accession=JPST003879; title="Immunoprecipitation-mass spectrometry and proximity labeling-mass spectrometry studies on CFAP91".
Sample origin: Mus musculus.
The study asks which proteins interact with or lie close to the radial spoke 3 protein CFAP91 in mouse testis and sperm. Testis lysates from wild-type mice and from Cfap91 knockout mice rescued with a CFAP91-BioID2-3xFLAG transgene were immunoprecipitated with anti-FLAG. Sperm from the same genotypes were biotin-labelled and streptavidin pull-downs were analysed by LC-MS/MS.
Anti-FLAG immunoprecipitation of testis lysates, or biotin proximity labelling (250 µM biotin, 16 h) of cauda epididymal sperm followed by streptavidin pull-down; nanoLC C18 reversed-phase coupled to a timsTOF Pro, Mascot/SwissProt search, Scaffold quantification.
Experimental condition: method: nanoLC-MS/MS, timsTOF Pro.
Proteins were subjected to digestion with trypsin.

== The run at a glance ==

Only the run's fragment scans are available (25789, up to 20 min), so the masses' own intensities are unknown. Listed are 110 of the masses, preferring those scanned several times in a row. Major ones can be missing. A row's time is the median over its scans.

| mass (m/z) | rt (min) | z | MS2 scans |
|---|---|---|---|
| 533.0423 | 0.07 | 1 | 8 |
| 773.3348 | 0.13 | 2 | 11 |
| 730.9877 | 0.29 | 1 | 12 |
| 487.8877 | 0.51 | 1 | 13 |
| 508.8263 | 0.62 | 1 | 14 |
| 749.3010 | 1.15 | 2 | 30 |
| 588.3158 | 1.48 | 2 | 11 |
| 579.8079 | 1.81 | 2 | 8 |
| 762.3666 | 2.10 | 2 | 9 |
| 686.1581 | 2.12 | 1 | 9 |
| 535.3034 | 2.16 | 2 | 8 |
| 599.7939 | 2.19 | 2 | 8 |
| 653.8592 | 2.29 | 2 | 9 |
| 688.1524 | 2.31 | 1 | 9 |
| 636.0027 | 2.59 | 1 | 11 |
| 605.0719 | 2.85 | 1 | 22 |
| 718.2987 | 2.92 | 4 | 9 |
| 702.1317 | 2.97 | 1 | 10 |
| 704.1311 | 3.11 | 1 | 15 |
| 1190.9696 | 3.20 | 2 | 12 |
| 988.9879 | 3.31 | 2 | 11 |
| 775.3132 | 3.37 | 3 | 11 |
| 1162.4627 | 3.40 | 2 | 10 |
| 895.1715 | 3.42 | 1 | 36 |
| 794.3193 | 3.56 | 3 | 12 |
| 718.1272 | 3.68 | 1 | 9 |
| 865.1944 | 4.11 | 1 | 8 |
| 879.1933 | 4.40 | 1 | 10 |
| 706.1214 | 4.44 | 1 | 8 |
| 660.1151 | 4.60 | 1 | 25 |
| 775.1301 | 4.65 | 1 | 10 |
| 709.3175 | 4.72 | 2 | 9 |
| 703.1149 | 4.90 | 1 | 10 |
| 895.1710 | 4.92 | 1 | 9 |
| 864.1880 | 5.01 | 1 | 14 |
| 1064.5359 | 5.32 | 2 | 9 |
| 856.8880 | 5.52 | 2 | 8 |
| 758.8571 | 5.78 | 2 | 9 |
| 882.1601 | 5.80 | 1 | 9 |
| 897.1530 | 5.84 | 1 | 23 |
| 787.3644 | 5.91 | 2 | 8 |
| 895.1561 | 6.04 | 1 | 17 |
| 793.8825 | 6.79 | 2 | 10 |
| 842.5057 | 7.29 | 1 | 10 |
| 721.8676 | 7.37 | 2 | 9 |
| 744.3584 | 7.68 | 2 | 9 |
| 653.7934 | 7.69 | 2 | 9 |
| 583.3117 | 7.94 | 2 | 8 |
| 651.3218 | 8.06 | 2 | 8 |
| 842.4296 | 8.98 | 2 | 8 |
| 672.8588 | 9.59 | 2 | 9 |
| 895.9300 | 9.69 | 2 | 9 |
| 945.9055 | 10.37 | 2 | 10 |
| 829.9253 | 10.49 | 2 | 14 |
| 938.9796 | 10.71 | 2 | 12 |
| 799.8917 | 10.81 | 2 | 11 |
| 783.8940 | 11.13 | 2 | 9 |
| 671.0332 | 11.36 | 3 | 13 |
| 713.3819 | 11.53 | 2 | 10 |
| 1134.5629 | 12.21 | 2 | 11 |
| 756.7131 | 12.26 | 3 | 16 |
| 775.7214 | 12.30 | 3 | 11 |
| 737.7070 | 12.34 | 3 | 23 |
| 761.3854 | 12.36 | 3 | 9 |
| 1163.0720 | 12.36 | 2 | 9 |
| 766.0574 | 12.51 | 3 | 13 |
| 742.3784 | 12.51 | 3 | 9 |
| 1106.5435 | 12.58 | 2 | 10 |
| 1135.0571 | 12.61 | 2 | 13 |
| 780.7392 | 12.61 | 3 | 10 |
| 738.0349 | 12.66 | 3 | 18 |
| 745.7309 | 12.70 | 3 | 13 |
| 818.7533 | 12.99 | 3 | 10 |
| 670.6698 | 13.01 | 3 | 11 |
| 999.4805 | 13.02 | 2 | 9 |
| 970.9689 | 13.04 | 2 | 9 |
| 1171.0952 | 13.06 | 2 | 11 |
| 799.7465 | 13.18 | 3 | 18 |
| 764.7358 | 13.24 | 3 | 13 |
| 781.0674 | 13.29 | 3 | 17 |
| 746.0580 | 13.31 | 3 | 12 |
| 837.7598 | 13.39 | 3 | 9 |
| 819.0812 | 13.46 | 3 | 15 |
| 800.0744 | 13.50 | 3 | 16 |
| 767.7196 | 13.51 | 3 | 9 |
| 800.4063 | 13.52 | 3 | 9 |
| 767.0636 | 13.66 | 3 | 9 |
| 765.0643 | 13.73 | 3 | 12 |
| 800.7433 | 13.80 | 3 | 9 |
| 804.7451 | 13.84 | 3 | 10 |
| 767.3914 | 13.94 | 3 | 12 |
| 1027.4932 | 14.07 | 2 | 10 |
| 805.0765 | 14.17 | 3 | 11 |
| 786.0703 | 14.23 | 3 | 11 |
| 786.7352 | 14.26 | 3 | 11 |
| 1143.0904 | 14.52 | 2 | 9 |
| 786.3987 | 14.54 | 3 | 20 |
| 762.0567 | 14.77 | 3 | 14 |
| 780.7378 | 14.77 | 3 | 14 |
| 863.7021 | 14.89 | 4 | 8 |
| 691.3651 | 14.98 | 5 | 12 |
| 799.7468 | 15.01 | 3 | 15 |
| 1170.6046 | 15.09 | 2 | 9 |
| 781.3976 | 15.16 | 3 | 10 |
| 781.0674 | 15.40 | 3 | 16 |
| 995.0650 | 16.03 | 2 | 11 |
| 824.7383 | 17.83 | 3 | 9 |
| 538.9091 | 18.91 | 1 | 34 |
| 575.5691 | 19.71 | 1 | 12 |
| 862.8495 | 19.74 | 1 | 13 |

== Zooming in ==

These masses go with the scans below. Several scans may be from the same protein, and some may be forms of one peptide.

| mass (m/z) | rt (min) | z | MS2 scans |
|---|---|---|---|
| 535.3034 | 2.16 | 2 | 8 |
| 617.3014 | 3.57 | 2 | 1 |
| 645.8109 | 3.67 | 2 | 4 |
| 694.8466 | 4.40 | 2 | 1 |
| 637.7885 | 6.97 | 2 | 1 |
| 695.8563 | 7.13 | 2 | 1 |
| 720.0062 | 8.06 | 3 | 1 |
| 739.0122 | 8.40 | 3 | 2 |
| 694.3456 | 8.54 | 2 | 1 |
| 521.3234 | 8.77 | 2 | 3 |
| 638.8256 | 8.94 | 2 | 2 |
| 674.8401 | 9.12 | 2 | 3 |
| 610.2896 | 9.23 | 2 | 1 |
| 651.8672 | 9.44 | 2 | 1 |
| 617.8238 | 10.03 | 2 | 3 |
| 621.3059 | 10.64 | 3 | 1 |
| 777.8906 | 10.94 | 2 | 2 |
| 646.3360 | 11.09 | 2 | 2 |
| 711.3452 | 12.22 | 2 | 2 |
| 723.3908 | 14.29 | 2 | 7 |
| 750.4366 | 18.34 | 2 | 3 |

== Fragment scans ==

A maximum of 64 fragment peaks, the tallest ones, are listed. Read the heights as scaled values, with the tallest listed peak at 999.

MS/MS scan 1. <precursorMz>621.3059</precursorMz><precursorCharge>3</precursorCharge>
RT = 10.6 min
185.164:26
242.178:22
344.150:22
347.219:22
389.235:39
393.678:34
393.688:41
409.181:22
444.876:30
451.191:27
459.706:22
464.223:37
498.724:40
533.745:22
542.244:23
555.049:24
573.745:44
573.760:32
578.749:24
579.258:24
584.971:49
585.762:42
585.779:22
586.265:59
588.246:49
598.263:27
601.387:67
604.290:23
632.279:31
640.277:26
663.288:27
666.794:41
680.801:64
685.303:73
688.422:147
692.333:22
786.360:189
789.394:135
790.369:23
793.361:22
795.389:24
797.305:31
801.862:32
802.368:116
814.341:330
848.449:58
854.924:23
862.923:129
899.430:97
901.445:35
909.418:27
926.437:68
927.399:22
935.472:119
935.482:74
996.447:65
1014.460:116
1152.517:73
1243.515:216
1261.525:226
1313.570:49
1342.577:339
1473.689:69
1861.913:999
Potential peptides:
#1 HFRDEELSC(cam)SVLELK	near certain, 99%
Source protein: Serine protease inhibitor A3K (Serpina3k, P07759) (or a close relative)
Assignments:
185.164:26 ?
242.178:22 ?
344.150:22 ?
347.219:22 ?
389.235:39 y3
393.678:34 ?
393.688:41 ?
409.181:22 ?
444.876:30 ?
451.191:27 ?
459.706:22 ?
464.223:37 b7^2+
498.724:40 b8-18^2+
533.745:22 ?
542.244:23 ?
555.049:24 ?
573.745:44 ?
573.760:32 ?
578.749:24 b9-18^2+
579.258:24 ?
584.971:49 ?
585.762:42 ?
585.779:22 ?
586.265:59 ?
588.246:49 ?
598.263:27 ?
601.387:67 y5
604.290:23 ?
632.279:31 ?
640.277:26 ?
663.288:27 ?
666.794:41 ?
680.801:64 b11^2+
685.303:73 b5
688.422:147 y6
692.333:22 ?
786.360:189 ?
789.394:135 y13^2+
790.369:23 ?
793.361:22 b13-17^2+
795.389:24 ?
797.305:31 ?
801.862:32 b13^2+
802.368:116 ?
814.341:330 b6
848.449:58 y7
854.924:23 ?
862.923:129 y14^2+
899.430:97 ?
901.445:35 ?
909.418:27 b7-18
926.437:68 ?
927.399:22 ?
935.472:119 ?
935.482:74 y8
996.447:65 b8-18
1014.460:116 b8
1152.517:73 ?
1243.515:216 b10-18
1261.525:226 b10
1313.570:49 ?
1342.577:339 b11-18
1473.689:69 b12
1861.913:999 parent

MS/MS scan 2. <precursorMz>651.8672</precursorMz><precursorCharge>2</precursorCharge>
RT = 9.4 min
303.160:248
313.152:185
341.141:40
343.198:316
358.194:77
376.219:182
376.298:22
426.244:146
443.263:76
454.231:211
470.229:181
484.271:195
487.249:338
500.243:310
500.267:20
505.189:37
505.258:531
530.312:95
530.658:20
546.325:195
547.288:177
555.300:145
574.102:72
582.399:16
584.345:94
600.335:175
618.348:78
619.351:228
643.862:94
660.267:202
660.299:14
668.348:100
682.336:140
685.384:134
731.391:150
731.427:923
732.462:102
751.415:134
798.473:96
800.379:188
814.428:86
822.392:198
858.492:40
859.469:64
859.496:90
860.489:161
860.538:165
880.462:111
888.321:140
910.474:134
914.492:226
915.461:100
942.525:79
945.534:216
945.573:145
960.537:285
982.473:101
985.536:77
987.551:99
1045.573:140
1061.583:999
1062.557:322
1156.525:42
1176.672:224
Potential peptides:
#1 (cam)-ALTTQLIEQTK	likely, 75%
Source protein: Thimet oligopeptidase (Thop1, Q8C1A5), if the peptide is right
Assignments:
303.160:248 ?
313.152:185 ?
341.141:40 ?
343.198:316 b3
358.194:77 ?
376.219:182 y3
376.298:22 ?
426.244:146 ?
443.263:76 ?
454.231:211 ?
470.229:181 ?
484.271:195 ?
487.249:338 y4-18
500.243:310 ?
500.267:20 ?
505.189:37 ?
505.258:531 y4
530.312:95 ?
530.658:20 ?
546.325:195 ?
547.288:177 ?
555.300:145 ?
574.102:72 ?
582.399:16 ?
584.345:94 ?
600.335:175 y5-18
618.348:78 y5
619.351:228 ?
643.862:94 ?
660.267:202 ?
660.299:14 ?
668.348:100 ?
682.336:140 ?
685.384:134 b6
731.391:150 ?
731.427:923 y6
732.462:102 ?
751.415:134 ?
798.473:96 b7
800.379:188 ?
814.428:86 ?
822.392:198 ?
858.492:40 ?
859.469:64 ?
859.496:90 y7
860.489:161 ?
860.538:165 ?
880.462:111 ?
888.321:140 ?
910.474:134 b8-17
914.492:226 ?
915.461:100 ?
942.525:79 y8-18
945.534:216 ?
945.573:145 ?
960.537:285 y8
982.473:101 ?
985.536:77 ?
987.551:99 ?
1045.573:140 ?
1061.583:999 y9
1062.557:322 ?
1156.525:42 ?
1176.672:224 ?

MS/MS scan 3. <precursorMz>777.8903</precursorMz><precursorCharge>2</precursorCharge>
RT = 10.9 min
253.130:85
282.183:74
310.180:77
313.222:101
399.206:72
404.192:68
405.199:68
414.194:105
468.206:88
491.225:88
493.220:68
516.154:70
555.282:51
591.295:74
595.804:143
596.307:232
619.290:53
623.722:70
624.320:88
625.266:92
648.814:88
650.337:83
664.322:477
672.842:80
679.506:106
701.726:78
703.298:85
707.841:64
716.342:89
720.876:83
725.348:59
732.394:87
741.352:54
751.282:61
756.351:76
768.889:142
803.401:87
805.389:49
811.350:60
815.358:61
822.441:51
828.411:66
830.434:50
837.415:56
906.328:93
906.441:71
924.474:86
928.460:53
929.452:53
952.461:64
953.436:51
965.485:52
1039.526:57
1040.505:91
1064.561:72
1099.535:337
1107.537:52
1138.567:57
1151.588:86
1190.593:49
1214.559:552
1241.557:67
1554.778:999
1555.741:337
Potential peptides:
#1 NILDFPQHVSPC(cam)K	near certain, 99%
Source protein: Thimet oligopeptidase (Thop1, Q8C1A5)
Assignments:
253.130:85 ?
282.183:74 ?
310.180:77 ?
313.222:101 a3
399.206:72 ?
404.192:68 y3
405.199:68 ?
414.194:105 ?
468.206:88 ?
491.225:88 y4
493.220:68 ?
516.154:70 ?
555.282:51 ?
591.295:74 ?
595.804:143 ?
596.307:232 ?
619.290:53 ?
623.722:70 ?
624.320:88 ?
625.266:92 ?
648.814:88 ?
650.337:83 ?
664.322:477 y11^2+
672.842:80 ?
679.506:106 ?
701.726:78 ?
703.298:85 ?
707.841:64 ?
716.342:89 ?
720.876:83 y12^2+
725.348:59 ?
732.394:87 ?
741.352:54 ?
751.282:61 ?
756.351:76 ?
768.889:142 parent-18^2+
803.401:87 ?
805.389:49 ?
811.350:60 ?
815.358:61 ?
822.441:51 ?
828.411:66 b7
830.434:50 ?
837.415:56 y7-18
906.328:93 ?
906.441:71 ?
924.474:86 ?
928.460:53 ?
929.452:53 ?
952.461:64 y8
953.436:51 ?
965.485:52 b8
1039.526:57 ?
1040.505:91 ?
1064.561:72 b9
1099.535:337 y9
1107.537:52 ?
1138.567:57 ?
1151.588:86 b10
1190.593:49 ?
1214.559:552 y10
1241.557:67 ?
1554.778:999 parent
1555.741:337 ?

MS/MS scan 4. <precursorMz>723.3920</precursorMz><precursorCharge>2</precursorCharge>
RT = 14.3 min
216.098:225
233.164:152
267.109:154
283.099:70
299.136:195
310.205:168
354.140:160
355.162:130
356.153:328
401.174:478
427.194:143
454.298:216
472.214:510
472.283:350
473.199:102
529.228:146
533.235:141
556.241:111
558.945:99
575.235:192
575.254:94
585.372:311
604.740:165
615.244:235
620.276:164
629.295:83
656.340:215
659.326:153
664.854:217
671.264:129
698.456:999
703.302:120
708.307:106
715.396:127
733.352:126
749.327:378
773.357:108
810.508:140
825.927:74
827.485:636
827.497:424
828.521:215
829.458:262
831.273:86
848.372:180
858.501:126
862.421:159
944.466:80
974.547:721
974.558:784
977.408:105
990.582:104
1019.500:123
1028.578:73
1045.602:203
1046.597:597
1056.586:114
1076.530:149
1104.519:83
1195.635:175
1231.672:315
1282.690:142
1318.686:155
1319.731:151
Potential peptides:
#1 (cam)-ASGQAFELILSPR	likely, 75%
Source protein: Stathmin (Stmn1, P54227), if the peptide is right
Assignments:
216.098:225 b2
233.164:152 ?
267.109:154 ?
283.099:70 ?
299.136:195 ?
310.205:168 ?
354.140:160 ?
355.162:130 ?
356.153:328 ?
401.174:478 b4
427.194:143 ?
454.298:216 ?
472.214:510 b5
472.283:350 y4
473.199:102 ?
529.228:146 ?
533.235:141 ?
556.241:111 ?
558.945:99 ?
575.235:192 ?
575.254:94 ?
585.372:311 y5
604.740:165 ?
615.244:235 ?
620.276:164 ?
629.295:83 ?
656.340:215 ?
659.326:153 ?
664.854:217 ?
671.264:129 ?
698.456:999 y6
703.302:120 ?
708.307:106 ?
715.396:127 ?
733.352:126 ?
749.327:378 ?
773.357:108 ?
810.508:140 ?
825.927:74 ?
827.485:636 ?
827.497:424 y7
828.521:215 ?
829.458:262 ?
831.273:86 ?
848.372:180 ?
858.501:126 ?
862.421:159 ?
944.466:80 ?
974.547:721 ?
974.558:784 y8
977.408:105 ?
990.582:104 ?
1019.500:123 ?
1028.578:73 y9-17
1045.602:203 y9
1046.597:597 ?
1056.586:114 ?
1076.530:149 ?
1104.519:83 ?
1195.635:175 ?
1231.672:315 ?
1282.690:142 ?
1318.686:155 ?
1319.731:151 ?

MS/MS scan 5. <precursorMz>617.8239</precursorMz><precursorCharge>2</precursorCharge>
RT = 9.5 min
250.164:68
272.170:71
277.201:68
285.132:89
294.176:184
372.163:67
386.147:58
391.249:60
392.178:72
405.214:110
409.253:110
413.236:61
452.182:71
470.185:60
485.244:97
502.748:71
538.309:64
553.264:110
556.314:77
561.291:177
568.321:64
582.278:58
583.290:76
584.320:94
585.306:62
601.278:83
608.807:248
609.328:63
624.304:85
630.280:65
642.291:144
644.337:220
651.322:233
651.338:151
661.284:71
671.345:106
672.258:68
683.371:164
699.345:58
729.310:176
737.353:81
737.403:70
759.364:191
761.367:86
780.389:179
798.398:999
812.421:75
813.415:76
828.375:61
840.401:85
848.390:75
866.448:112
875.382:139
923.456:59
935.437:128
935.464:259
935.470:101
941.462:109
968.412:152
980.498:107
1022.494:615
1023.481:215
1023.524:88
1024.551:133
Potential peptides:
#1 LVSHFVEEFK	near certain, 99%
Source protein: Heat shock 70 kDa protein 1-like (Hspa1l, P16627) (or a close relative)
Assignments:
250.164:68 ?
272.170:71 ?
277.201:68 ?
285.132:89 ?
294.176:184 y2
372.163:67 ?
386.147:58 ?
391.249:60 ?
392.178:72 ?
405.214:110 y3-18
409.253:110 ?
413.236:61 ?
452.182:71 ?
470.185:60 ?
485.244:97 ?
502.748:71 y8-18^2+
538.309:64 ?
553.264:110 ?
556.314:77 ?
561.291:177 y9^2+
568.321:64 ?
582.278:58 ?
583.290:76 ?
584.320:94 b5
585.306:62 ?
601.278:83 ?
608.807:248 ?
609.328:63 ?
624.304:85 ?
630.280:65 ?
642.291:144 ?
644.337:220 ?
651.322:233 ?
651.338:151 y5
661.284:71 ?
671.345:106 ?
672.258:68 ?
683.371:164 ?
699.345:58 ?
729.310:176 ?
737.353:81 ?
737.403:70 ?
759.364:191 ?
761.367:86 ?
780.389:179 y6-18
798.398:999 y6
812.421:75 b7
813.415:76 ?
828.375:61 ?
840.401:85 ?
848.390:75 ?
866.448:112 ?
875.382:139 ?
923.456:59 b8-18
935.437:128 ?
935.464:259 y7
935.470:101 ?
941.462:109 b8
968.412:152 ?
980.498:107 ?
1022.494:615 y8
1023.481:215 ?
1023.524:88 ?
1024.551:133 ?

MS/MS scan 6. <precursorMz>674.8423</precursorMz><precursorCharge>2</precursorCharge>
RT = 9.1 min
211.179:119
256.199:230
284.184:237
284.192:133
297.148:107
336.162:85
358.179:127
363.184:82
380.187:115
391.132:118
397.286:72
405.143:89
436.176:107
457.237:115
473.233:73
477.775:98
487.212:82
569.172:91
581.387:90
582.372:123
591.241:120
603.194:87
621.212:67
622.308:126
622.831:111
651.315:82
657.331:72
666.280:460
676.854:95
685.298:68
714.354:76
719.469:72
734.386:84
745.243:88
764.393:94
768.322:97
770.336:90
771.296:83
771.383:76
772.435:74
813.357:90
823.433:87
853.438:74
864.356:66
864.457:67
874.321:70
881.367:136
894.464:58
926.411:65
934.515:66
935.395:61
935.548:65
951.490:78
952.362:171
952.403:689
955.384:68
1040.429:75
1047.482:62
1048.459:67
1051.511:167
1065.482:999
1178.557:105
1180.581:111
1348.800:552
Potential peptides:
#1 (cam)-ILIANTGMDTDK	likely, 80%
Source protein: T-complex protein 1 subunit beta (Cct2, P80314), if the peptide is right
Assignments:
211.179:119 ?
256.199:230 a2
284.184:237 ?
284.192:133 b2
297.148:107 ?
336.162:85 ?
358.179:127 ?
363.184:82 y3
380.187:115 ?
391.132:118 ?
397.286:72 b3
405.143:89 int(TGMD)
436.176:107 ?
457.237:115 ?
473.233:73 ?
477.775:98 ?
487.212:82 ?
569.172:91 ?
581.387:90 ?
582.372:123 b5
591.241:120 y5-18
603.194:87 ?
621.212:67 ?
622.308:126 ?
622.831:111 ?
651.315:82 ?
657.331:72 ?
666.280:460 y6
676.854:95 ?
685.298:68 ?
714.354:76 ?
719.469:72 ?
734.386:84 ?
745.243:88 ?
764.393:94 ?
768.322:97 ?
770.336:90 ?
771.296:83 ?
771.383:76 ?
772.435:74 ?
813.357:90 ?
823.433:87 ?
853.438:74 ?
864.356:66 y8-17
864.457:67 ?
874.321:70 ?
881.367:136 y8
894.464:58 ?
926.411:65 ?
934.515:66 ?
935.395:61 y9-17
935.548:65 ?
951.490:78 ?
952.362:171 ?
952.403:689 y9
955.384:68 ?
1040.429:75 ?
1047.482:62 y10-18
1048.459:67 y10-17
1051.511:167 ?
1065.482:999 y10
1178.557:105 y11
1180.581:111 ?
1348.800:552 ?

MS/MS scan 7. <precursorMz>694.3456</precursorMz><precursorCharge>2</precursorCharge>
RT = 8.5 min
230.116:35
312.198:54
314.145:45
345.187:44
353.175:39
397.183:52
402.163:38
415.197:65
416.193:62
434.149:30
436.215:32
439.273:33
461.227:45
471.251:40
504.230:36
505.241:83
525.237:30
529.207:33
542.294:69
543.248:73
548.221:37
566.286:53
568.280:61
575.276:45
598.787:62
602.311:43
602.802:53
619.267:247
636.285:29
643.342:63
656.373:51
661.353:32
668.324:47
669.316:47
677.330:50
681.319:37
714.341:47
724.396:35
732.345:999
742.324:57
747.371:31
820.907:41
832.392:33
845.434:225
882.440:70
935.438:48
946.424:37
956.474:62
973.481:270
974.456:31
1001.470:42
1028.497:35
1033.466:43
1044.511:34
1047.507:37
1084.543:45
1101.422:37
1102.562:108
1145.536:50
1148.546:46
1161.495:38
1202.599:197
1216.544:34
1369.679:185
Potential peptides:
#1 (cam)-GATQQILDEAER	likely, 70%
Source protein: T-complex protein 1 subunit beta (Cct2, P80314), if the peptide is right
Assignments:
230.116:35 ?
312.198:54 ?
314.145:45 ?
345.187:44 ?
353.175:39 ?
397.183:52 b4-18
402.163:38 ?
415.197:65 b4
416.193:62 ?
434.149:30 ?
436.215:32 ?
439.273:33 ?
461.227:45 ?
471.251:40 int(TQQI)
504.230:36 ?
505.241:83 ?
525.237:30 b5-18
529.207:33 ?
542.294:69 ?
543.248:73 b5
548.221:37 ?
566.286:53 ?
568.280:61 ?
575.276:45 ?
598.787:62 ?
602.311:43 ?
602.802:53 ?
619.267:247 y5
636.285:29 ?
643.342:63 ?
656.373:51 ?
661.353:32 ?
668.324:47 ?
669.316:47 ?
677.330:50 ?
681.319:37 ?
714.341:47 y6-18
724.396:35 ?
732.345:999 y6
742.324:57 ?
747.371:31 ?
820.907:41 ?
832.392:33 ?
845.434:225 y7
882.440:70 ?
935.438:48 ?
946.424:37 ?
956.474:62 y8-17
973.481:270 y8
974.456:31 ?
1001.470:42 ?
1028.497:35 ?
1033.466:43 ?
1044.511:34 ?
1047.507:37 ?
1084.543:45 b10
1101.422:37 ?
1102.562:108 ?
1145.536:50 ?
1148.546:46 ?
1161.495:38 ?
1202.599:197 y10
1216.544:34 ?
1369.679:185 ?

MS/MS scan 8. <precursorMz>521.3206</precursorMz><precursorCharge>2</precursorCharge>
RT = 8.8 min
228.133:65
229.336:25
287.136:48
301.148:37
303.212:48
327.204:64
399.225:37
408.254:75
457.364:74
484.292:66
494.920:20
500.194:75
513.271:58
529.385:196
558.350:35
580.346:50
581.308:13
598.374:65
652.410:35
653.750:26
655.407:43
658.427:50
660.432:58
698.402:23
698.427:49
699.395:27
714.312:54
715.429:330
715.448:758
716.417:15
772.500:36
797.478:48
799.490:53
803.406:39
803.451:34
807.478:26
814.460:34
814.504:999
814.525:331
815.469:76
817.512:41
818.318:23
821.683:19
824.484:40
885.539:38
Potential peptides:
#1 (cam)-GLVGEIIKR	likely, 70%
Source protein: Nucleoside diphosphate kinase B (Nme2, Q01768) (or a close relative), if the peptide is right
Assignments:
228.133:65 b2
229.336:25 ?
287.136:48 ?
301.148:37 ?
303.212:48 y2
327.204:64 b3
399.225:37 int(LVGE)
408.254:75 ?
457.364:74 ?
484.292:66 ?
494.920:20 ?
500.194:75 ?
513.271:58 b5
529.385:196 y4
558.350:35 ?
580.346:50 ?
581.308:13 ?
598.374:65 ?
652.410:35 ?
653.750:26 ?
655.407:43 ?
658.427:50 y5
660.432:58 ?
698.402:23 ?
698.427:49 y6-17
699.395:27 ?
714.312:54 ?
715.429:330 ?
715.448:758 y6
716.417:15 ?
772.500:36 ?
797.478:48 y7-17
799.490:53 ?
803.406:39 ?
803.451:34 ?
807.478:26 ?
814.460:34 ?
814.504:999 ?
814.525:331 y7
815.469:76 ?
817.512:41 ?
818.318:23 ?
821.683:19 ?
824.484:40 ?
885.539:38 ?

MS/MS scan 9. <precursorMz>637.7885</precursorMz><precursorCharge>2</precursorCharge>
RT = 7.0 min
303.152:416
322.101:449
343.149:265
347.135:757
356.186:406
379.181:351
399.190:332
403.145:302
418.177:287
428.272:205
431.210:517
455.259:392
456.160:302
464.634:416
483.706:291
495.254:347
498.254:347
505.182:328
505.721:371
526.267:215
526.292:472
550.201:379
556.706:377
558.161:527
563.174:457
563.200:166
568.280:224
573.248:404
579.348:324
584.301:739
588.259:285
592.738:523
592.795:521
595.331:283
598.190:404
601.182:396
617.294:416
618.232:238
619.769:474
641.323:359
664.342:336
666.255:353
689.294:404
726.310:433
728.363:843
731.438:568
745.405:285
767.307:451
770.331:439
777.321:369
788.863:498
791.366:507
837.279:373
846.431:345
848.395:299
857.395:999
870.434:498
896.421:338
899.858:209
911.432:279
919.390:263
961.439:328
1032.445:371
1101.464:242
Potential peptides:
#1 (cam)-GLQVEGSEAPAC(cam)	likely, 75%
Source protein: Thimet oligopeptidase (Thop1, Q8C1A5), if the peptide is right
Assignments:
303.152:416 ?
322.101:449 ?
343.149:265 ?
347.135:757 y3
356.186:406 b3
379.181:351 ?
399.190:332 ?
403.145:302 ?
418.177:287 y4
428.272:205 ?
431.210:517 ?
455.259:392 b4
456.160:302 ?
464.634:416 ?
483.706:291 ?
495.254:347 ?
498.254:347 ?
505.182:328 ?
505.721:371 ?
526.267:215 ?
526.292:472 ?
550.201:379 ?
556.706:377 ?
558.161:527 ?
563.174:457 ?
563.200:166 ?
568.280:224 ?
573.248:404 ?
579.348:324 ?
584.301:739 b5
588.259:285 ?
592.738:523 ?
592.795:521 ?
595.331:283 ?
598.190:404 ?
601.182:396 ?
617.294:416 ?
618.232:238 ?
619.769:474 ?
641.323:359 b6
664.342:336 ?
666.255:353 ?
689.294:404 ?
726.310:433 ?
728.363:843 b7
731.438:568 ?
745.405:285 ?
767.307:451 ?
770.331:439 ?
777.321:369 ?
788.863:498 ?
791.366:507 ?
837.279:373 ?
846.431:345 ?
848.395:299 ?
857.395:999 b8
870.434:498 ?
896.421:338 ?
899.858:209 ?
911.432:279 ?
919.390:263 y9
961.439:328 ?
1032.445:371 ?
1101.464:242 ?

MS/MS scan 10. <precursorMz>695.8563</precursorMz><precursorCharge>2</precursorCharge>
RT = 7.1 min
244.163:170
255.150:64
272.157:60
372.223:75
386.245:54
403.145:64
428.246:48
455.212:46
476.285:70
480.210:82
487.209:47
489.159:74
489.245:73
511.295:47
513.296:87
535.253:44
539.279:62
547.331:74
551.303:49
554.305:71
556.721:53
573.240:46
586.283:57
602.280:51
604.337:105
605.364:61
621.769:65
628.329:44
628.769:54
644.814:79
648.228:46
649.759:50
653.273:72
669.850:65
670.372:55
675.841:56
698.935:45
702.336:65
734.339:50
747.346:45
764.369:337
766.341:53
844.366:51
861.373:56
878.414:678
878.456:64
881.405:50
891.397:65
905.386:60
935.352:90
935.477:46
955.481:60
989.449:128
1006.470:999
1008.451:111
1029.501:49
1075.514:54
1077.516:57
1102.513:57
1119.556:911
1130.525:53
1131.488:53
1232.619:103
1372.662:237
Potential peptides:
#1 (cam)-TLIQNC(cam)GASTIR	likely, 80%
Source protein: T-complex protein 1 subunit gamma (Cct3, P80318), if the peptide is right
Assignments:
244.163:170 a2
255.150:64 ?
272.157:60 b2
372.223:75 y3-17
386.245:54 ?
403.145:64 ?
428.246:48 ?
455.212:46 ?
476.285:70 y4
480.210:82 ?
487.209:47 ?
489.159:74 ?
489.245:73 ?
511.295:47 ?
513.296:87 b4
535.253:44 ?
539.279:62 ?
547.331:74 ?
551.303:49 ?
554.305:71 ?
556.721:53 ?
573.240:46 ?
586.283:57 ?
602.280:51 ?
604.337:105 y6
605.364:61 ?
621.769:65 ?
628.329:44 ?
628.769:54 ?
644.814:79 ?
648.228:46 ?
649.759:50 ?
653.273:72 ?
669.850:65 ?
670.372:55 ?
675.841:56 ?
698.935:45 ?
702.336:65 ?
734.339:50 ?
747.346:45 y7-17
764.369:337 y7
766.341:53 ?
844.366:51 ?
861.373:56 y8-17
878.414:678 y8
878.456:64 ?
881.405:50 ?
891.397:65 ?
905.386:60 ?
935.352:90 ?
935.477:46 ?
955.481:60 ?
989.449:128 y9-17
1006.470:999 y9
1008.451:111 ?
1029.501:49 ?
1075.514:54 ?
1077.516:57 ?
1102.513:57 y10-17
1119.556:911 y10
1130.525:53 ?
1131.488:53 ?
1232.619:103 y11
1372.662:237 ?

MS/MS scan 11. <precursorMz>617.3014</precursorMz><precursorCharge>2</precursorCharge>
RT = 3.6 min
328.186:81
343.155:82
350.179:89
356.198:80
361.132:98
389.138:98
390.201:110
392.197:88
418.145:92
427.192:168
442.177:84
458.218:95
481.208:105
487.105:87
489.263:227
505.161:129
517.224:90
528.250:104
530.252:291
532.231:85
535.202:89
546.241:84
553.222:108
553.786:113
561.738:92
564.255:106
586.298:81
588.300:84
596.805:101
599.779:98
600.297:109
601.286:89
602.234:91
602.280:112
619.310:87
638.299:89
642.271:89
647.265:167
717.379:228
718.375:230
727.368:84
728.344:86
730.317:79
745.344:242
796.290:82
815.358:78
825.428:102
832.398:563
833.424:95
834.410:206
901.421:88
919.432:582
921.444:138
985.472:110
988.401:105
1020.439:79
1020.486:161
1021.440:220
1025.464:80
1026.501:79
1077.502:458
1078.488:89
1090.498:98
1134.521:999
Potential peptides:
#1 VGGTSDVEVNEK	near certain, 99%
Source protein: 60 kDa heat shock protein, mitochondrial (Hspd1, P63038)
Assignments:
328.186:81 int(VEV)
343.155:82 ?
350.179:89 ?
356.198:80 ?
361.132:98 int(GTSD)
389.138:98 ?
390.201:110 y3
392.197:88 ?
418.145:92 ?
427.192:168 ?
442.177:84 ?
458.218:95 ?
481.208:105 ?
487.105:87 ?
489.263:227 y4
505.161:129 ?
517.224:90 b6
528.250:104 ?
530.252:291 y10-18^2+
532.231:85 ?
535.202:89 ?
546.241:84 ?
553.222:108 ?
553.786:113 ?
561.738:92 ?
564.255:106 ?
586.298:81 ?
588.300:84 ?
596.805:101 ?
599.779:98 ?
600.297:109 y5-18
601.286:89 y5-17
602.234:91 ?
602.280:112 ?
619.310:87 ?
638.299:89 ?
642.271:89 ?
647.265:167 ?
717.379:228 y6
718.375:230 ?
727.368:84 ?
728.344:86 ?
730.317:79 ?
745.344:242 b8
796.290:82 ?
815.358:78 ?
825.428:102 ?
832.398:563 y7
833.424:95 ?
834.410:206 ?
901.421:88 y8-18
919.432:582 y8
921.444:138 ?
985.472:110 ?
988.401:105 ?
1020.439:79 ?
1020.486:161 y9
1021.440:220 ?
1025.464:80 ?
1026.501:79 ?
1077.502:458 y10
1078.488:89 ?
1090.498:98 ?
1134.521:999 y11

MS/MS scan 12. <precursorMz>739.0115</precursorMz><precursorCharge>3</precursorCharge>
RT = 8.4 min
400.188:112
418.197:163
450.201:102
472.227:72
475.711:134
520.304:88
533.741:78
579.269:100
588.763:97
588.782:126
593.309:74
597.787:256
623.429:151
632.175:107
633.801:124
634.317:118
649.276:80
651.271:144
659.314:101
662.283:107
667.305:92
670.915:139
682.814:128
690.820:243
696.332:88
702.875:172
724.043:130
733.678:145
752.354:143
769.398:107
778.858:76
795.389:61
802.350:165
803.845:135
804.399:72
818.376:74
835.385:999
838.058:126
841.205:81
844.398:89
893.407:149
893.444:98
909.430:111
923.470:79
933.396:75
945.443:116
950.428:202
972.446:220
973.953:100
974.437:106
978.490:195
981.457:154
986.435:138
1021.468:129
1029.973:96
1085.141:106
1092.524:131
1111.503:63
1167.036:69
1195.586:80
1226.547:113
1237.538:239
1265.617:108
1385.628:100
Potential peptides:
#1 (cam)-VDQVLHTQTDADPAEEYAR	toss-up, 55%
#2 VD(cam)QVLHTQTDADPAEEYAR	long shot, 15%
Source protein: Thimet oligopeptidase (Thop1, Q8C1A5), if the peptide is right
Assignments, taking the likeliest candidate:
400.188:112 b3
418.197:163 y7^2+
450.201:102 ?
472.227:72 ?
475.711:134 y8^2+
520.304:88 ?
533.741:78 ?
579.269:100 ?
588.763:97 ?
588.782:126 b10-18^2+
593.309:74 ?
597.787:256 b10^2+
623.429:151 ?
632.175:107 ?
633.801:124 ?
634.317:118 ?
649.276:80 ?
651.271:144 ?
659.314:101 ?
662.283:107 ?
667.305:92 y5
670.915:139 ?
682.814:128 ?
690.820:243 b12^2+
696.332:88 ?
702.875:172 ?
724.043:130 ?
733.678:145 ?
752.354:143 ?
769.398:107 ?
778.858:76 ?
795.389:61 ?
802.350:165 y14^2+
803.845:135 ?
804.399:72 ?
818.376:74 y7-17
835.385:999 y7
838.058:126 ?
841.205:81 ?
844.398:89 ?
893.407:149 ?
893.444:98 ?
909.430:111 ?
923.470:79 ?
933.396:75 y8-17
945.443:116 ?
950.428:202 y8
972.446:220 y17^2+
973.953:100 ?
974.437:106 ?
978.490:195 b8
981.457:154 ?
986.435:138 ?
1021.468:129 y9
1029.973:96 y18^2+
1085.141:106 ?
1092.524:131 ?
1111.503:63 ?
1167.036:69 ?
1195.586:80 ?
1226.547:113 ?
1237.538:239 y11
1265.617:108 b11
1385.628:100 ?

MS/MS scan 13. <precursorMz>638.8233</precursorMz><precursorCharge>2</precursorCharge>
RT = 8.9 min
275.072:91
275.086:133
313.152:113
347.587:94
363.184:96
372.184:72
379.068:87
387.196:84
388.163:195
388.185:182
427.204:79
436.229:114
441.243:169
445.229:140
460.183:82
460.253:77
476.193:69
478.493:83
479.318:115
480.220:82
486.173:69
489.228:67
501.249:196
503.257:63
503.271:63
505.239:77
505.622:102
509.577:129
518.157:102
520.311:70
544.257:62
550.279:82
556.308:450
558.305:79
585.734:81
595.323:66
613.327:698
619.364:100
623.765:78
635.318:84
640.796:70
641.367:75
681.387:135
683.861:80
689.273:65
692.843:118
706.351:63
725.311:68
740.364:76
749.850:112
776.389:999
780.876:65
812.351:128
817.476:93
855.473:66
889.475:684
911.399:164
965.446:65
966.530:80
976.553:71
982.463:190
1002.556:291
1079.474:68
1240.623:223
Potential peptides:
#1 (cam)-GC(cam)LLYGPPGTGK	toss-up, 40%
Source protein: 26S proteasome regulatory subunit 10B (Psmc6, P62334), if the peptide is right
Assignments:
275.072:91 ?
275.086:133 ?
313.152:113 ?
347.587:94 ?
363.184:96 ?
372.184:72 ?
379.068:87 ?
387.196:84 ?
388.163:195 b3
388.185:182 ?
427.204:79 ?
436.229:114 ?
441.243:169 y5-18
445.229:140 ?
460.183:82 ?
460.253:77 ?
476.193:69 ?
478.493:83 ?
479.318:115 ?
480.220:82 ?
486.173:69 ?
489.228:67 ?
501.249:196 b4
503.257:63 ?
503.271:63 ?
505.239:77 ?
505.622:102 ?
509.577:129 ?
518.157:102 ?
520.311:70 ?
544.257:62 ?
550.279:82 ?
556.308:450 y6
558.305:79 ?
585.734:81 ?
595.323:66 y7-18
613.327:698 y7
619.364:100 ?
623.765:78 ?
635.318:84 ?
640.796:70 ?
641.367:75 ?
681.387:135 ?
683.861:80 ?
689.273:65 ?
692.843:118 ?
706.351:63 ?
725.311:68 ?
740.364:76 ?
749.850:112 ?
776.389:999 y8
780.876:65 ?
812.351:128 ?
817.476:93 ?
855.473:66 ?
889.475:684 y9
911.399:164 ?
965.446:65 ?
966.530:80 ?
976.553:71 ?
982.463:190 ?
1002.556:291 y10
1079.474:68 ?
1240.623:223 ?

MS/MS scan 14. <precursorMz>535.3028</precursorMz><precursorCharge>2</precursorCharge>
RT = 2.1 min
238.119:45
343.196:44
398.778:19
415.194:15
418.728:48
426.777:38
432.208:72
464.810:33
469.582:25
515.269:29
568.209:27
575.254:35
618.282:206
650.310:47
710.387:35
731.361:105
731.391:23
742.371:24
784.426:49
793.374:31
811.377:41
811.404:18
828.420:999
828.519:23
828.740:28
Potential peptides:
#1 LKPLGEQER	very likely, 90%
Source protein: Thimet oligopeptidase (Thop1, Q8C1A5)
Assignments:
238.119:45 ?
343.196:44 ?
398.778:19 ?
415.194:15 y3-17
418.728:48 ?
426.777:38 ?
432.208:72 ?
464.810:33 ?
469.582:25 ?
515.269:29 ?
568.209:27 ?
575.254:35 ?
618.282:206 y5
650.310:47 ?
710.387:35 ?
731.361:105 y6
731.391:23 ?
742.371:24 ?
784.426:49 ?
793.374:31 ?
811.377:41 ?
811.404:18 y7-17
828.420:999 y7
828.519:23 ?
828.740:28 ?

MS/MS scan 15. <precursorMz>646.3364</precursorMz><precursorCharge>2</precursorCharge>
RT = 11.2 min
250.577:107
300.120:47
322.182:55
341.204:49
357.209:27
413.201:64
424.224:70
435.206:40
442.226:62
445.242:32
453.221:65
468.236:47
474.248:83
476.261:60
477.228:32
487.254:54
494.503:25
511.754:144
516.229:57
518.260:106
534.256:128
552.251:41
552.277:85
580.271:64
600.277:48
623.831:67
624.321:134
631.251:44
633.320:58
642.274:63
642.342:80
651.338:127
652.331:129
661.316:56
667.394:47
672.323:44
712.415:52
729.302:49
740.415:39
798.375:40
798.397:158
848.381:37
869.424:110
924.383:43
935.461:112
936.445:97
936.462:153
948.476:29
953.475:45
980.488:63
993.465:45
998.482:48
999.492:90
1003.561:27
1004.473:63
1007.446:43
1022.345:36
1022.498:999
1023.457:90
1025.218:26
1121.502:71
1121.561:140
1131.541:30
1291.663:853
Compared with scan 5, this peptide measures about 57.03 Da heavier. Shared peaks include that scan's y5, y6, y7 and y8. Shifted by that mass: that scan's b8 to 998.482.
Potential peptides:
#1 (cam)-LVSHFVEEFK	very likely, 85%
Source protein: Heat shock 70 kDa protein 1-like (Hspa1l, P16627) (or a close relative)
Assignments:
250.577:107 ?
300.120:47 ?
322.182:55 ?
341.204:49 ?
357.209:27 b3
413.201:64 ?
424.224:70 ?
435.206:40 ?
442.226:62 ?
445.242:32 ?
453.221:65 ?
468.236:47 y7^2+
474.248:83 ?
476.261:60 b4-18
477.228:32 ?
487.254:54 ?
494.503:25 ?
511.754:144 y8^2+
516.229:57 ?
518.260:106 ?
534.256:128 y4-18
552.251:41 ?
552.277:85 y4
580.271:64 ?
600.277:48 ?
623.831:67 ?
624.321:134 ?
631.251:44 ?
633.320:58 y5-18
642.274:63 ?
642.342:80 ?
651.338:127 y5
652.331:129 ?
661.316:56 ?
667.394:47 ?
672.323:44 ?
712.415:52 a6
729.302:49 ?
740.415:39 b6
798.375:40 ?
798.397:158 y6
848.381:37 ?
869.424:110 ?
924.383:43 ?
935.461:112 y7
936.445:97 ?
936.462:153 ?
948.476:29 ?
953.475:45 ?
980.488:63 b8-18
993.465:45 ?
998.482:48 b8
999.492:90 ?
1003.561:27 ?
1004.473:63 y8-18
1007.446:43 ?
1022.345:36 ?
1022.498:999 y8
1023.457:90 ?
1025.218:26 ?
1121.502:71 ?
1121.561:140 y9
1131.541:30 ?
1291.663:853 ?

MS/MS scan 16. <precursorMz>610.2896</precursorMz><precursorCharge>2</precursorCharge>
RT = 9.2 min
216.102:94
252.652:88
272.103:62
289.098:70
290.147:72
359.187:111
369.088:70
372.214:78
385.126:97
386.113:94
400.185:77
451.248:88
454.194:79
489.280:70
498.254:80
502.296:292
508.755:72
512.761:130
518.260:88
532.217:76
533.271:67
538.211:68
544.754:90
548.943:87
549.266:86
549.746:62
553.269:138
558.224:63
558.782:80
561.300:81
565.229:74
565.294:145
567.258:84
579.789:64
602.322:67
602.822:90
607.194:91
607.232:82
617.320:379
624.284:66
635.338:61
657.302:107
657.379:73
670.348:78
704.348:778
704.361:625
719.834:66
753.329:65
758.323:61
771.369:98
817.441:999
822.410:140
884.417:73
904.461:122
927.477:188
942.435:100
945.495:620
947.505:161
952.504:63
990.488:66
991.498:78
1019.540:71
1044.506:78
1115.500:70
Potential peptides:
#1 NC(cam)QLSDVLDR	near certain, 99%
Source protein: Lysozyme-like protein 4 (Lyzl4, Q9D925)
Assignments:
216.102:94 ?
252.652:88 ?
272.103:62 ?
289.098:70 int(C(cam)Q)
290.147:72 y2
359.187:111 ?
369.088:70 ?
372.214:78 ?
385.126:97 b3-18
386.113:94 b3-17
400.185:77 ?
451.248:88 ?
454.194:79 ?
489.280:70 ?
498.254:80 ?
502.296:292 y4
508.755:72 ?
512.761:130 ?
518.260:88 ?
532.217:76 ?
533.271:67 ?
538.211:68 ?
544.754:90 y9-17^2+
548.943:87 ?
549.266:86 ?
549.746:62 ?
553.269:138 y9^2+
558.224:63 ?
558.782:80 ?
561.300:81 ?
565.229:74 ?
565.294:145 ?
567.258:84 ?
579.789:64 ?
602.322:67 ?
602.822:90 ?
607.194:91 ?
607.232:82 ?
617.320:379 y5
624.284:66 ?
635.338:61 ?
657.302:107 ?
657.379:73 ?
670.348:78 ?
704.348:778 ?
704.361:625 y6
719.834:66 ?
753.329:65 ?
758.323:61 ?
771.369:98 ?
817.441:999 y7
822.410:140 ?
884.417:73 ?
904.461:122 ?
927.477:188 y8-18
942.435:100 ?
945.495:620 y8
947.505:161 ?
952.504:63 ?
990.488:66 ?
991.498:78 ?
1019.540:71 ?
1044.506:78 ?
1115.500:70 ?

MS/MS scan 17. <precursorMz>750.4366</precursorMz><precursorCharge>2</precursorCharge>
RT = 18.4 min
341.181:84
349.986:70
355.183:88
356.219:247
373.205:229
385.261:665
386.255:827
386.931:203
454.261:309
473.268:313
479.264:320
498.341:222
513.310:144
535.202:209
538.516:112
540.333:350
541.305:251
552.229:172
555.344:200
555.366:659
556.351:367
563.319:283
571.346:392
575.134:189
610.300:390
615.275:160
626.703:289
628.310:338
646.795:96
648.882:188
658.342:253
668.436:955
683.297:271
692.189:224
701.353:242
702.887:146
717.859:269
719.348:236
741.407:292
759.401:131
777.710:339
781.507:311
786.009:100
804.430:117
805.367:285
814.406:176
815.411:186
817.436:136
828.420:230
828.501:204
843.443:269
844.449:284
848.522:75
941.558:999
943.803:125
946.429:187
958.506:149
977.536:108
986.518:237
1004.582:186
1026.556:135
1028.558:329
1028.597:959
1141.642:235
Potential peptides:
#1 VSTALSC(cam)LLGLPLR	near certain, 99%
Source protein: RNA 3'-terminal phosphate cyclase (RtcA, Q9D7H3)
Assignments:
341.181:84 b4-18
349.986:70 ?
355.183:88 ?
356.219:247 ?
373.205:229 ?
385.261:665 y3
386.255:827 ?
386.931:203 ?
454.261:309 b5-18
473.268:313 ?
479.264:320 ?
498.341:222 y4
513.310:144 ?
535.202:209 ?
538.516:112 ?
540.333:350 ?
541.305:251 b6-18
552.229:172 ?
555.344:200 ?
555.366:659 y5
556.351:367 ?
563.319:283 ?
571.346:392 y10^2+
575.134:189 ?
610.300:390 ?
615.275:160 ?
626.703:289 ?
628.310:338 ?
646.795:96 ?
648.882:188 y12-17^2+
658.342:253 ?
668.436:955 y6
683.297:271 ?
692.189:224 ?
701.353:242 ?
702.887:146 ?
717.859:269 ?
719.348:236 b7
741.407:292 ?
759.401:131 ?
777.710:339 ?
781.507:311 ?
786.009:100 ?
804.430:117 ?
805.367:285 ?
814.406:176 b8-18
815.411:186 ?
817.436:136 ?
828.420:230 ?
828.501:204 ?
843.443:269 ?
844.449:284 ?
848.522:75 ?
941.558:999 y8
943.803:125 ?
946.429:187 ?
958.506:149 ?
977.536:108 ?
986.518:237 ?
1004.582:186 ?
1026.556:135 ?
1028.558:329 ?
1028.597:959 y9
1141.642:235 ?

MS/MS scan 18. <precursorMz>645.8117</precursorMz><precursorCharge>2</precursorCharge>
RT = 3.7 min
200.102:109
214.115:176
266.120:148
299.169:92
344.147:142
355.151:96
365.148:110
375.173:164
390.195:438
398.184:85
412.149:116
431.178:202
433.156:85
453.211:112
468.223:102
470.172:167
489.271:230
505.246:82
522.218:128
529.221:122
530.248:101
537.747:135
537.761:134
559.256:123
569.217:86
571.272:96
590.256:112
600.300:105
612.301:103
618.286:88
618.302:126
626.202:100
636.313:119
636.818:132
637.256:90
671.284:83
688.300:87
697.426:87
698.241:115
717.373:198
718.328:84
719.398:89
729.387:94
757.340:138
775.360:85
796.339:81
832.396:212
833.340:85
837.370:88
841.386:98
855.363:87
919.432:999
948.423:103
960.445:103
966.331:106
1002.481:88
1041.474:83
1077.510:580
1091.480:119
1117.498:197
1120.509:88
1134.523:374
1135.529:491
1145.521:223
Potential peptides: no peptide assigned

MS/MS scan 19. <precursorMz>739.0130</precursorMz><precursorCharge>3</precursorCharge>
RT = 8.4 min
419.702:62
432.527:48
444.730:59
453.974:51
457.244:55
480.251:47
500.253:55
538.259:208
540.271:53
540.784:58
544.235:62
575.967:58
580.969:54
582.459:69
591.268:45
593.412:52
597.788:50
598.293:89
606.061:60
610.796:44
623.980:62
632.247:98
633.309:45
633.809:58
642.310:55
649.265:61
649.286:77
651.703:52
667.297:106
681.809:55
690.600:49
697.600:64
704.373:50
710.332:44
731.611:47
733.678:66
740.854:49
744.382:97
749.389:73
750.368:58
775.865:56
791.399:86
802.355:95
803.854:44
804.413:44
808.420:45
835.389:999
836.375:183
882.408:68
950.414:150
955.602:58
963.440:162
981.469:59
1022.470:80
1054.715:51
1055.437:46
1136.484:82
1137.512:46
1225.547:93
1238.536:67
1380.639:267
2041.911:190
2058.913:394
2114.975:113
Potential peptides:
#1 (cam)-VDQVLHTQTDADPAEEYAR	toss-up, 40%
#2 VD(cam)QVLHTQTDADPAEEYAR	long shot, 20%
#3 VDQVLH(cam)TQTDADPAEEYAR	long shot, 5%
Source protein: Thimet oligopeptidase (Thop1, Q8C1A5), if the peptide is right
Assignments, taking the likeliest candidate:
419.702:62 ?
432.527:48 ?
444.730:59 ?
453.974:51 ?
457.244:55 ?
480.251:47 int(LHTQ)
500.253:55 ?
538.259:208 y4
540.271:53 b9^2+
540.784:58 ?
544.235:62 ?
575.967:58 ?
580.969:54 ?
582.459:69 ?
591.268:45 ?
593.412:52 ?
597.788:50 b10^2+
598.293:89 ?
606.061:60 ?
610.796:44 ?
623.980:62 ?
632.247:98 ?
633.309:45 b11^2+
633.809:58 b11^2+ 13C
642.310:55 ?
649.265:61 ?
649.286:77 y5-18
651.703:52 ?
667.297:106 y5
681.809:55 b12-18^2+
690.600:49 ?
697.600:64 ?
704.373:50 ?
710.332:44 ?
731.611:47 ?
733.678:66 ?
740.854:49 ?
744.382:97 ?
749.389:73 b6
750.368:58 ?
775.865:56 ?
791.399:86 ?
802.355:95 y14^2+
803.854:44 ?
804.413:44 ?
808.420:45 ?
835.389:999 y7
836.375:183 ?
882.408:68 ?
950.414:150 y8
955.602:58 ?
963.440:162 y17-18^2+
981.469:59 ?
1022.470:80 ?
1054.715:51 ?
1055.437:46 ?
1136.484:82 y10
1137.512:46 ?
1225.547:93 ?
1238.536:67 ?
1380.639:267 b12
2041.911:190 y18-17
2058.913:394 y18
2114.975:113 ?

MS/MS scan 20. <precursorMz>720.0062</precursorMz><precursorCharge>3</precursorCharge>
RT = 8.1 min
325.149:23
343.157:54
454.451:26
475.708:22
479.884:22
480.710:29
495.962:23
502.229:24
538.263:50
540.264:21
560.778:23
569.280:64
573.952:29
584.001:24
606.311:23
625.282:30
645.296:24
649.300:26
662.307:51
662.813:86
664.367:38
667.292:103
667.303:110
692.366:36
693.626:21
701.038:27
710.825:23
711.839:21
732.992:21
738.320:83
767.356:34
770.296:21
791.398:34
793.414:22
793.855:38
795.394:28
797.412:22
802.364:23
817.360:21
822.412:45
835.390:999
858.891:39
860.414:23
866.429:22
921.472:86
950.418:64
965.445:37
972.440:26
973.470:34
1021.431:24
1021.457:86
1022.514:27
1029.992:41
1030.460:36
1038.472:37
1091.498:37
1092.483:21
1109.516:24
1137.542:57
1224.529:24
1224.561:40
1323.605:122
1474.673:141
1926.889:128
Potential peptides:
#1 VDQVLHTQTDADPAEEYAR	near certain, 99%
Source protein: Thimet oligopeptidase (Thop1, Q8C1A5)
Assignments:
325.149:23 b3-18
343.157:54 b3
454.451:26 ?
475.708:22 y8^2+
479.884:22 ?
480.710:29 ?
495.962:23 ?
502.229:24 y9-18^2+
538.263:50 y4
540.264:21 ?
560.778:23 ?
569.280:64 b10^2+
573.952:29 ?
584.001:24 ?
606.311:23 ?
625.282:30 ?
645.296:24 ?
649.300:26 y5-18
662.307:51 b12^2+
662.813:86 ?
664.367:38 ?
667.292:103 ?
667.303:110 y5
692.366:36 b6
693.626:21 ?
701.038:27 ?
710.825:23 b13^2+
711.839:21 ?
732.992:21 ?
738.320:83 ?
767.356:34 ?
770.296:21 ?
791.398:34 ?
793.414:22 b7
793.855:38 ?
795.394:28 ?
797.412:22 ?
802.364:23 y14^2+
817.360:21 ?
822.412:45 ?
835.390:999 y7
858.891:39 y15^2+
860.414:23 ?
866.429:22 ?
921.472:86 b8
950.418:64 y8
965.445:37 ?
972.440:26 y17^2+
973.470:34 ?
1021.431:24 ?
1021.457:86 y9
1022.514:27 b9
1029.992:41 ?
1030.460:36 ?
1038.472:37 ?
1091.498:37 ?
1092.483:21 ?
1109.516:24 ?
1137.542:57 b10
1224.529:24 ?
1224.561:40 ?
1323.605:122 b12
1474.673:141 b14-17
1926.889:128 y17-17

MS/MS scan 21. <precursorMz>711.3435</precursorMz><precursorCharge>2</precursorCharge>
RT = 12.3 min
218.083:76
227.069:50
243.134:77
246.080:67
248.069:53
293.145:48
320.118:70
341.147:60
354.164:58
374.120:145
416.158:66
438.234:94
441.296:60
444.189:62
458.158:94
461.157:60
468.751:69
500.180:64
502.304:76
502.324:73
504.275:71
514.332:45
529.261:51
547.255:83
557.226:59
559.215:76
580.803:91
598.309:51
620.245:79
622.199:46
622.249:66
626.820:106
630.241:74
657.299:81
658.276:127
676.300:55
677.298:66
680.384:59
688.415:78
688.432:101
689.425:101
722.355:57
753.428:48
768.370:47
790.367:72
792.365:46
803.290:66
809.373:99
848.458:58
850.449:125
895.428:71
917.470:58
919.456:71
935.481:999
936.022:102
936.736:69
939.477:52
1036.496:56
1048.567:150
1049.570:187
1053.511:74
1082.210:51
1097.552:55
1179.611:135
Compared with scan 1, the neutral mass is about 440.22 Da lighter. Shared peaks include scan 1's y6, y7 and y8. Shifted by that mass: that scan's b6 to 374.120 (b3 here).
Potential peptides:
#1 DEELSC(cam)SVLELK	very likely, 90%
Source protein: Serine protease inhibitor A3K (Serpina3k, P07759) (or a close relative)
Assignments:
218.083:76 ?
227.069:50 b2-18
243.134:77 ?
246.080:67 ?
248.069:53 ?
293.145:48 ?
320.118:70 ?
341.147:60 ?
354.164:58 ?
374.120:145 b3
416.158:66 ?
438.234:94 ?
441.296:60 ?
444.189:62 ?
458.158:94 ?
461.157:60 ?
468.751:69 ?
500.180:64 ?
502.304:76 ?
502.324:73 y4
504.275:71 ?
514.332:45 ?
529.261:51 ?
547.255:83 ?
557.226:59 ?
559.215:76 ?
580.803:91 y10-17^2+
598.309:51 ?
620.245:79 ?
622.199:46 ?
622.249:66 ?
626.820:106 ?
630.241:74 ?
657.299:81 ?
658.276:127 ?
676.300:55 ?
677.298:66 ?
680.384:59 ?
688.415:78 ?
688.432:101 y6
689.425:101 ?
722.355:57 ?
753.428:48 ?
768.370:47 ?
790.367:72 ?
792.365:46 ?
803.290:66 b7-18
809.373:99 ?
848.458:58 y7
850.449:125 ?
895.428:71 ?
917.470:58 y8-18
919.456:71 ?
935.481:999 y8
936.022:102 ?
936.736:69 ?
939.477:52 ?
1036.496:56 ?
1048.567:150 y9
1049.570:187 y9 13C
1053.511:74 ?
1082.210:51 ?
1097.552:55 ?
1179.611:135 ?

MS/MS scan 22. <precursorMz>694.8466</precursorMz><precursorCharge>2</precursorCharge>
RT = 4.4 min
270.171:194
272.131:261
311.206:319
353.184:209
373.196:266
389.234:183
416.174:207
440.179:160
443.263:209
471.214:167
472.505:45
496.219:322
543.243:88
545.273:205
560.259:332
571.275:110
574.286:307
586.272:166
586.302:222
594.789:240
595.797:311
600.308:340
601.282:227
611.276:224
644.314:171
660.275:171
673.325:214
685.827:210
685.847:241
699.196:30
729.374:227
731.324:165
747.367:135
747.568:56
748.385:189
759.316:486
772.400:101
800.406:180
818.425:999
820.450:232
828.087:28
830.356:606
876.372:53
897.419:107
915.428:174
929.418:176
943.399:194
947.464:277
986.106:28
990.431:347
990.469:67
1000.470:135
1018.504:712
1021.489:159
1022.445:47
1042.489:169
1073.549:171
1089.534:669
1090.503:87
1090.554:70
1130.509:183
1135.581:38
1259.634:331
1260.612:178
Potential peptides:
#1 EAVAAEAKDDELK	near certain, 99%
Source protein: High mobility group nucleosome-binding domain-containing protein 5 (Hmgn5, Q9JL35)
Assignments:
270.171:194 ?
272.131:261 ?
311.206:319 ?
353.184:209 b4-18
373.196:266 ?
389.234:183 y3
416.174:207 ?
440.179:160 ?
443.263:209 ?
471.214:167 ?
472.505:45 ?
496.219:322 ?
543.243:88 ?
545.273:205 y10^2+
560.259:332 ?
571.275:110 b6
574.286:307 ?
586.272:166 ?
586.302:222 y11-17^2+
594.789:240 ?
595.797:311 ?
600.308:340 ?
601.282:227 y5-18
611.276:224 ?
644.314:171 ?
660.275:171 ?
673.325:214 ?
685.827:210 ?
685.847:241 parent-18^2+
699.196:30 ?
729.374:227 y6-18
731.324:165 ?
747.367:135 ?
747.568:56 ?
748.385:189 ?
759.316:486 ?
772.400:101 ?
800.406:180 y7-18
818.425:999 y7
820.450:232 ?
828.087:28 ?
830.356:606 ?
876.372:53 ?
897.419:107 ?
915.428:174 ?
929.418:176 ?
943.399:194 ?
947.464:277 y8
986.106:28 ?
990.431:347 ?
990.469:67 ?
1000.470:135 b10
1018.504:712 y9
1021.489:159 ?
1022.445:47 ?
1042.489:169 ?
1073.549:171 ?
1089.534:669 y10
1090.503:87 ?
1090.554:70 ?
1130.509:183 ?
1135.581:38 ?
1259.634:331 y12
1260.612:178 ?

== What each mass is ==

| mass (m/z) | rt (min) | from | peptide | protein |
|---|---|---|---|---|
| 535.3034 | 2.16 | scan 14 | LKPLGEQER | Thop1 |
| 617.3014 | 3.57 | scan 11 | VGGTSDVEVNEK | Hspd1 |
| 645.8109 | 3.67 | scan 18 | not assigned | - |
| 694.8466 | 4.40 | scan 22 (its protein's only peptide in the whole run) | EAVAAEAKDDELK | Hmgn5 (rests on one peptide) |
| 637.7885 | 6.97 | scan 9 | (cam)-GLQVEGSEAPAC(cam) (uncertain) | Thop1, if the peptide is right |
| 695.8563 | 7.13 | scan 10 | (cam)-TLIQNC(cam)GASTIR (uncertain) | Cct3, if the peptide is right |
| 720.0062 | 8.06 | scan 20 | VDQVLHTQTDADPAEEYAR | Thop1 |
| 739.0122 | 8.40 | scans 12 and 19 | (cam)-VDQVLHTQTDADPAEEYAR (uncertain) | Thop1, if the peptide is right |
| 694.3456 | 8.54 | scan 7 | (cam)-GATQQILDEAER (uncertain) | Cct2, if the peptide is right |
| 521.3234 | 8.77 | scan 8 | (cam)-GLVGEIIKR (uncertain) | Nme2 (or a close relative), if the peptide is right |
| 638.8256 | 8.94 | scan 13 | (cam)-GC(cam)LLYGPPGTGK (only a guess) | Psmc6, if the peptide is right |
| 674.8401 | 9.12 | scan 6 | (cam)-ILIANTGMDTDK (uncertain) | Cct2, if the peptide is right |
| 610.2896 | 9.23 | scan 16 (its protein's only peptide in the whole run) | NC(cam)QLSDVLDR | Lyzl4 (rests on one peptide) |
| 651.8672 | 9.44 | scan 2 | (cam)-ALTTQLIEQTK (uncertain) | Thop1, if the peptide is right |
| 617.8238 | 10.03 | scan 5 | LVSHFVEEFK | Hspa1l (or a close relative) |
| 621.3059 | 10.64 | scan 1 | HFRDEELSC(cam)SVLELK | Serpina3k (or a close relative) |
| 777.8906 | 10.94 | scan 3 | NILDFPQHVSPC(cam)K | Thop1 |
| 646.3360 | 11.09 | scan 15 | (cam)-LVSHFVEEFK | Hspa1l (or a close relative) |
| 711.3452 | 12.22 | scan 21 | DEELSC(cam)SVLELK | Serpina3k (or a close relative) |
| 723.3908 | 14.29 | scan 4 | (cam)-ASGQAFELILSPR (uncertain) | Stmn1, if the peptide is right |
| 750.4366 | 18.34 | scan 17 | VSTALSC(cam)LLGLPLR | RtcA |

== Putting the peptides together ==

- Scans 1 and 21: 2 peptides of Serine protease inhibitor A3K (Serpina3k, P07759). These scans cover residues 252-266 of its 418 residues. Each could also come from a close relative.
- Scans 3, 14 and 20: 3 peptides of Thimet oligopeptidase (Thop1, Q8C1A5). These scans cover residues 80-92, 302-310 and 560-578 of its 687 residues. Scans 2, 9, 12 and 19 may belong here too.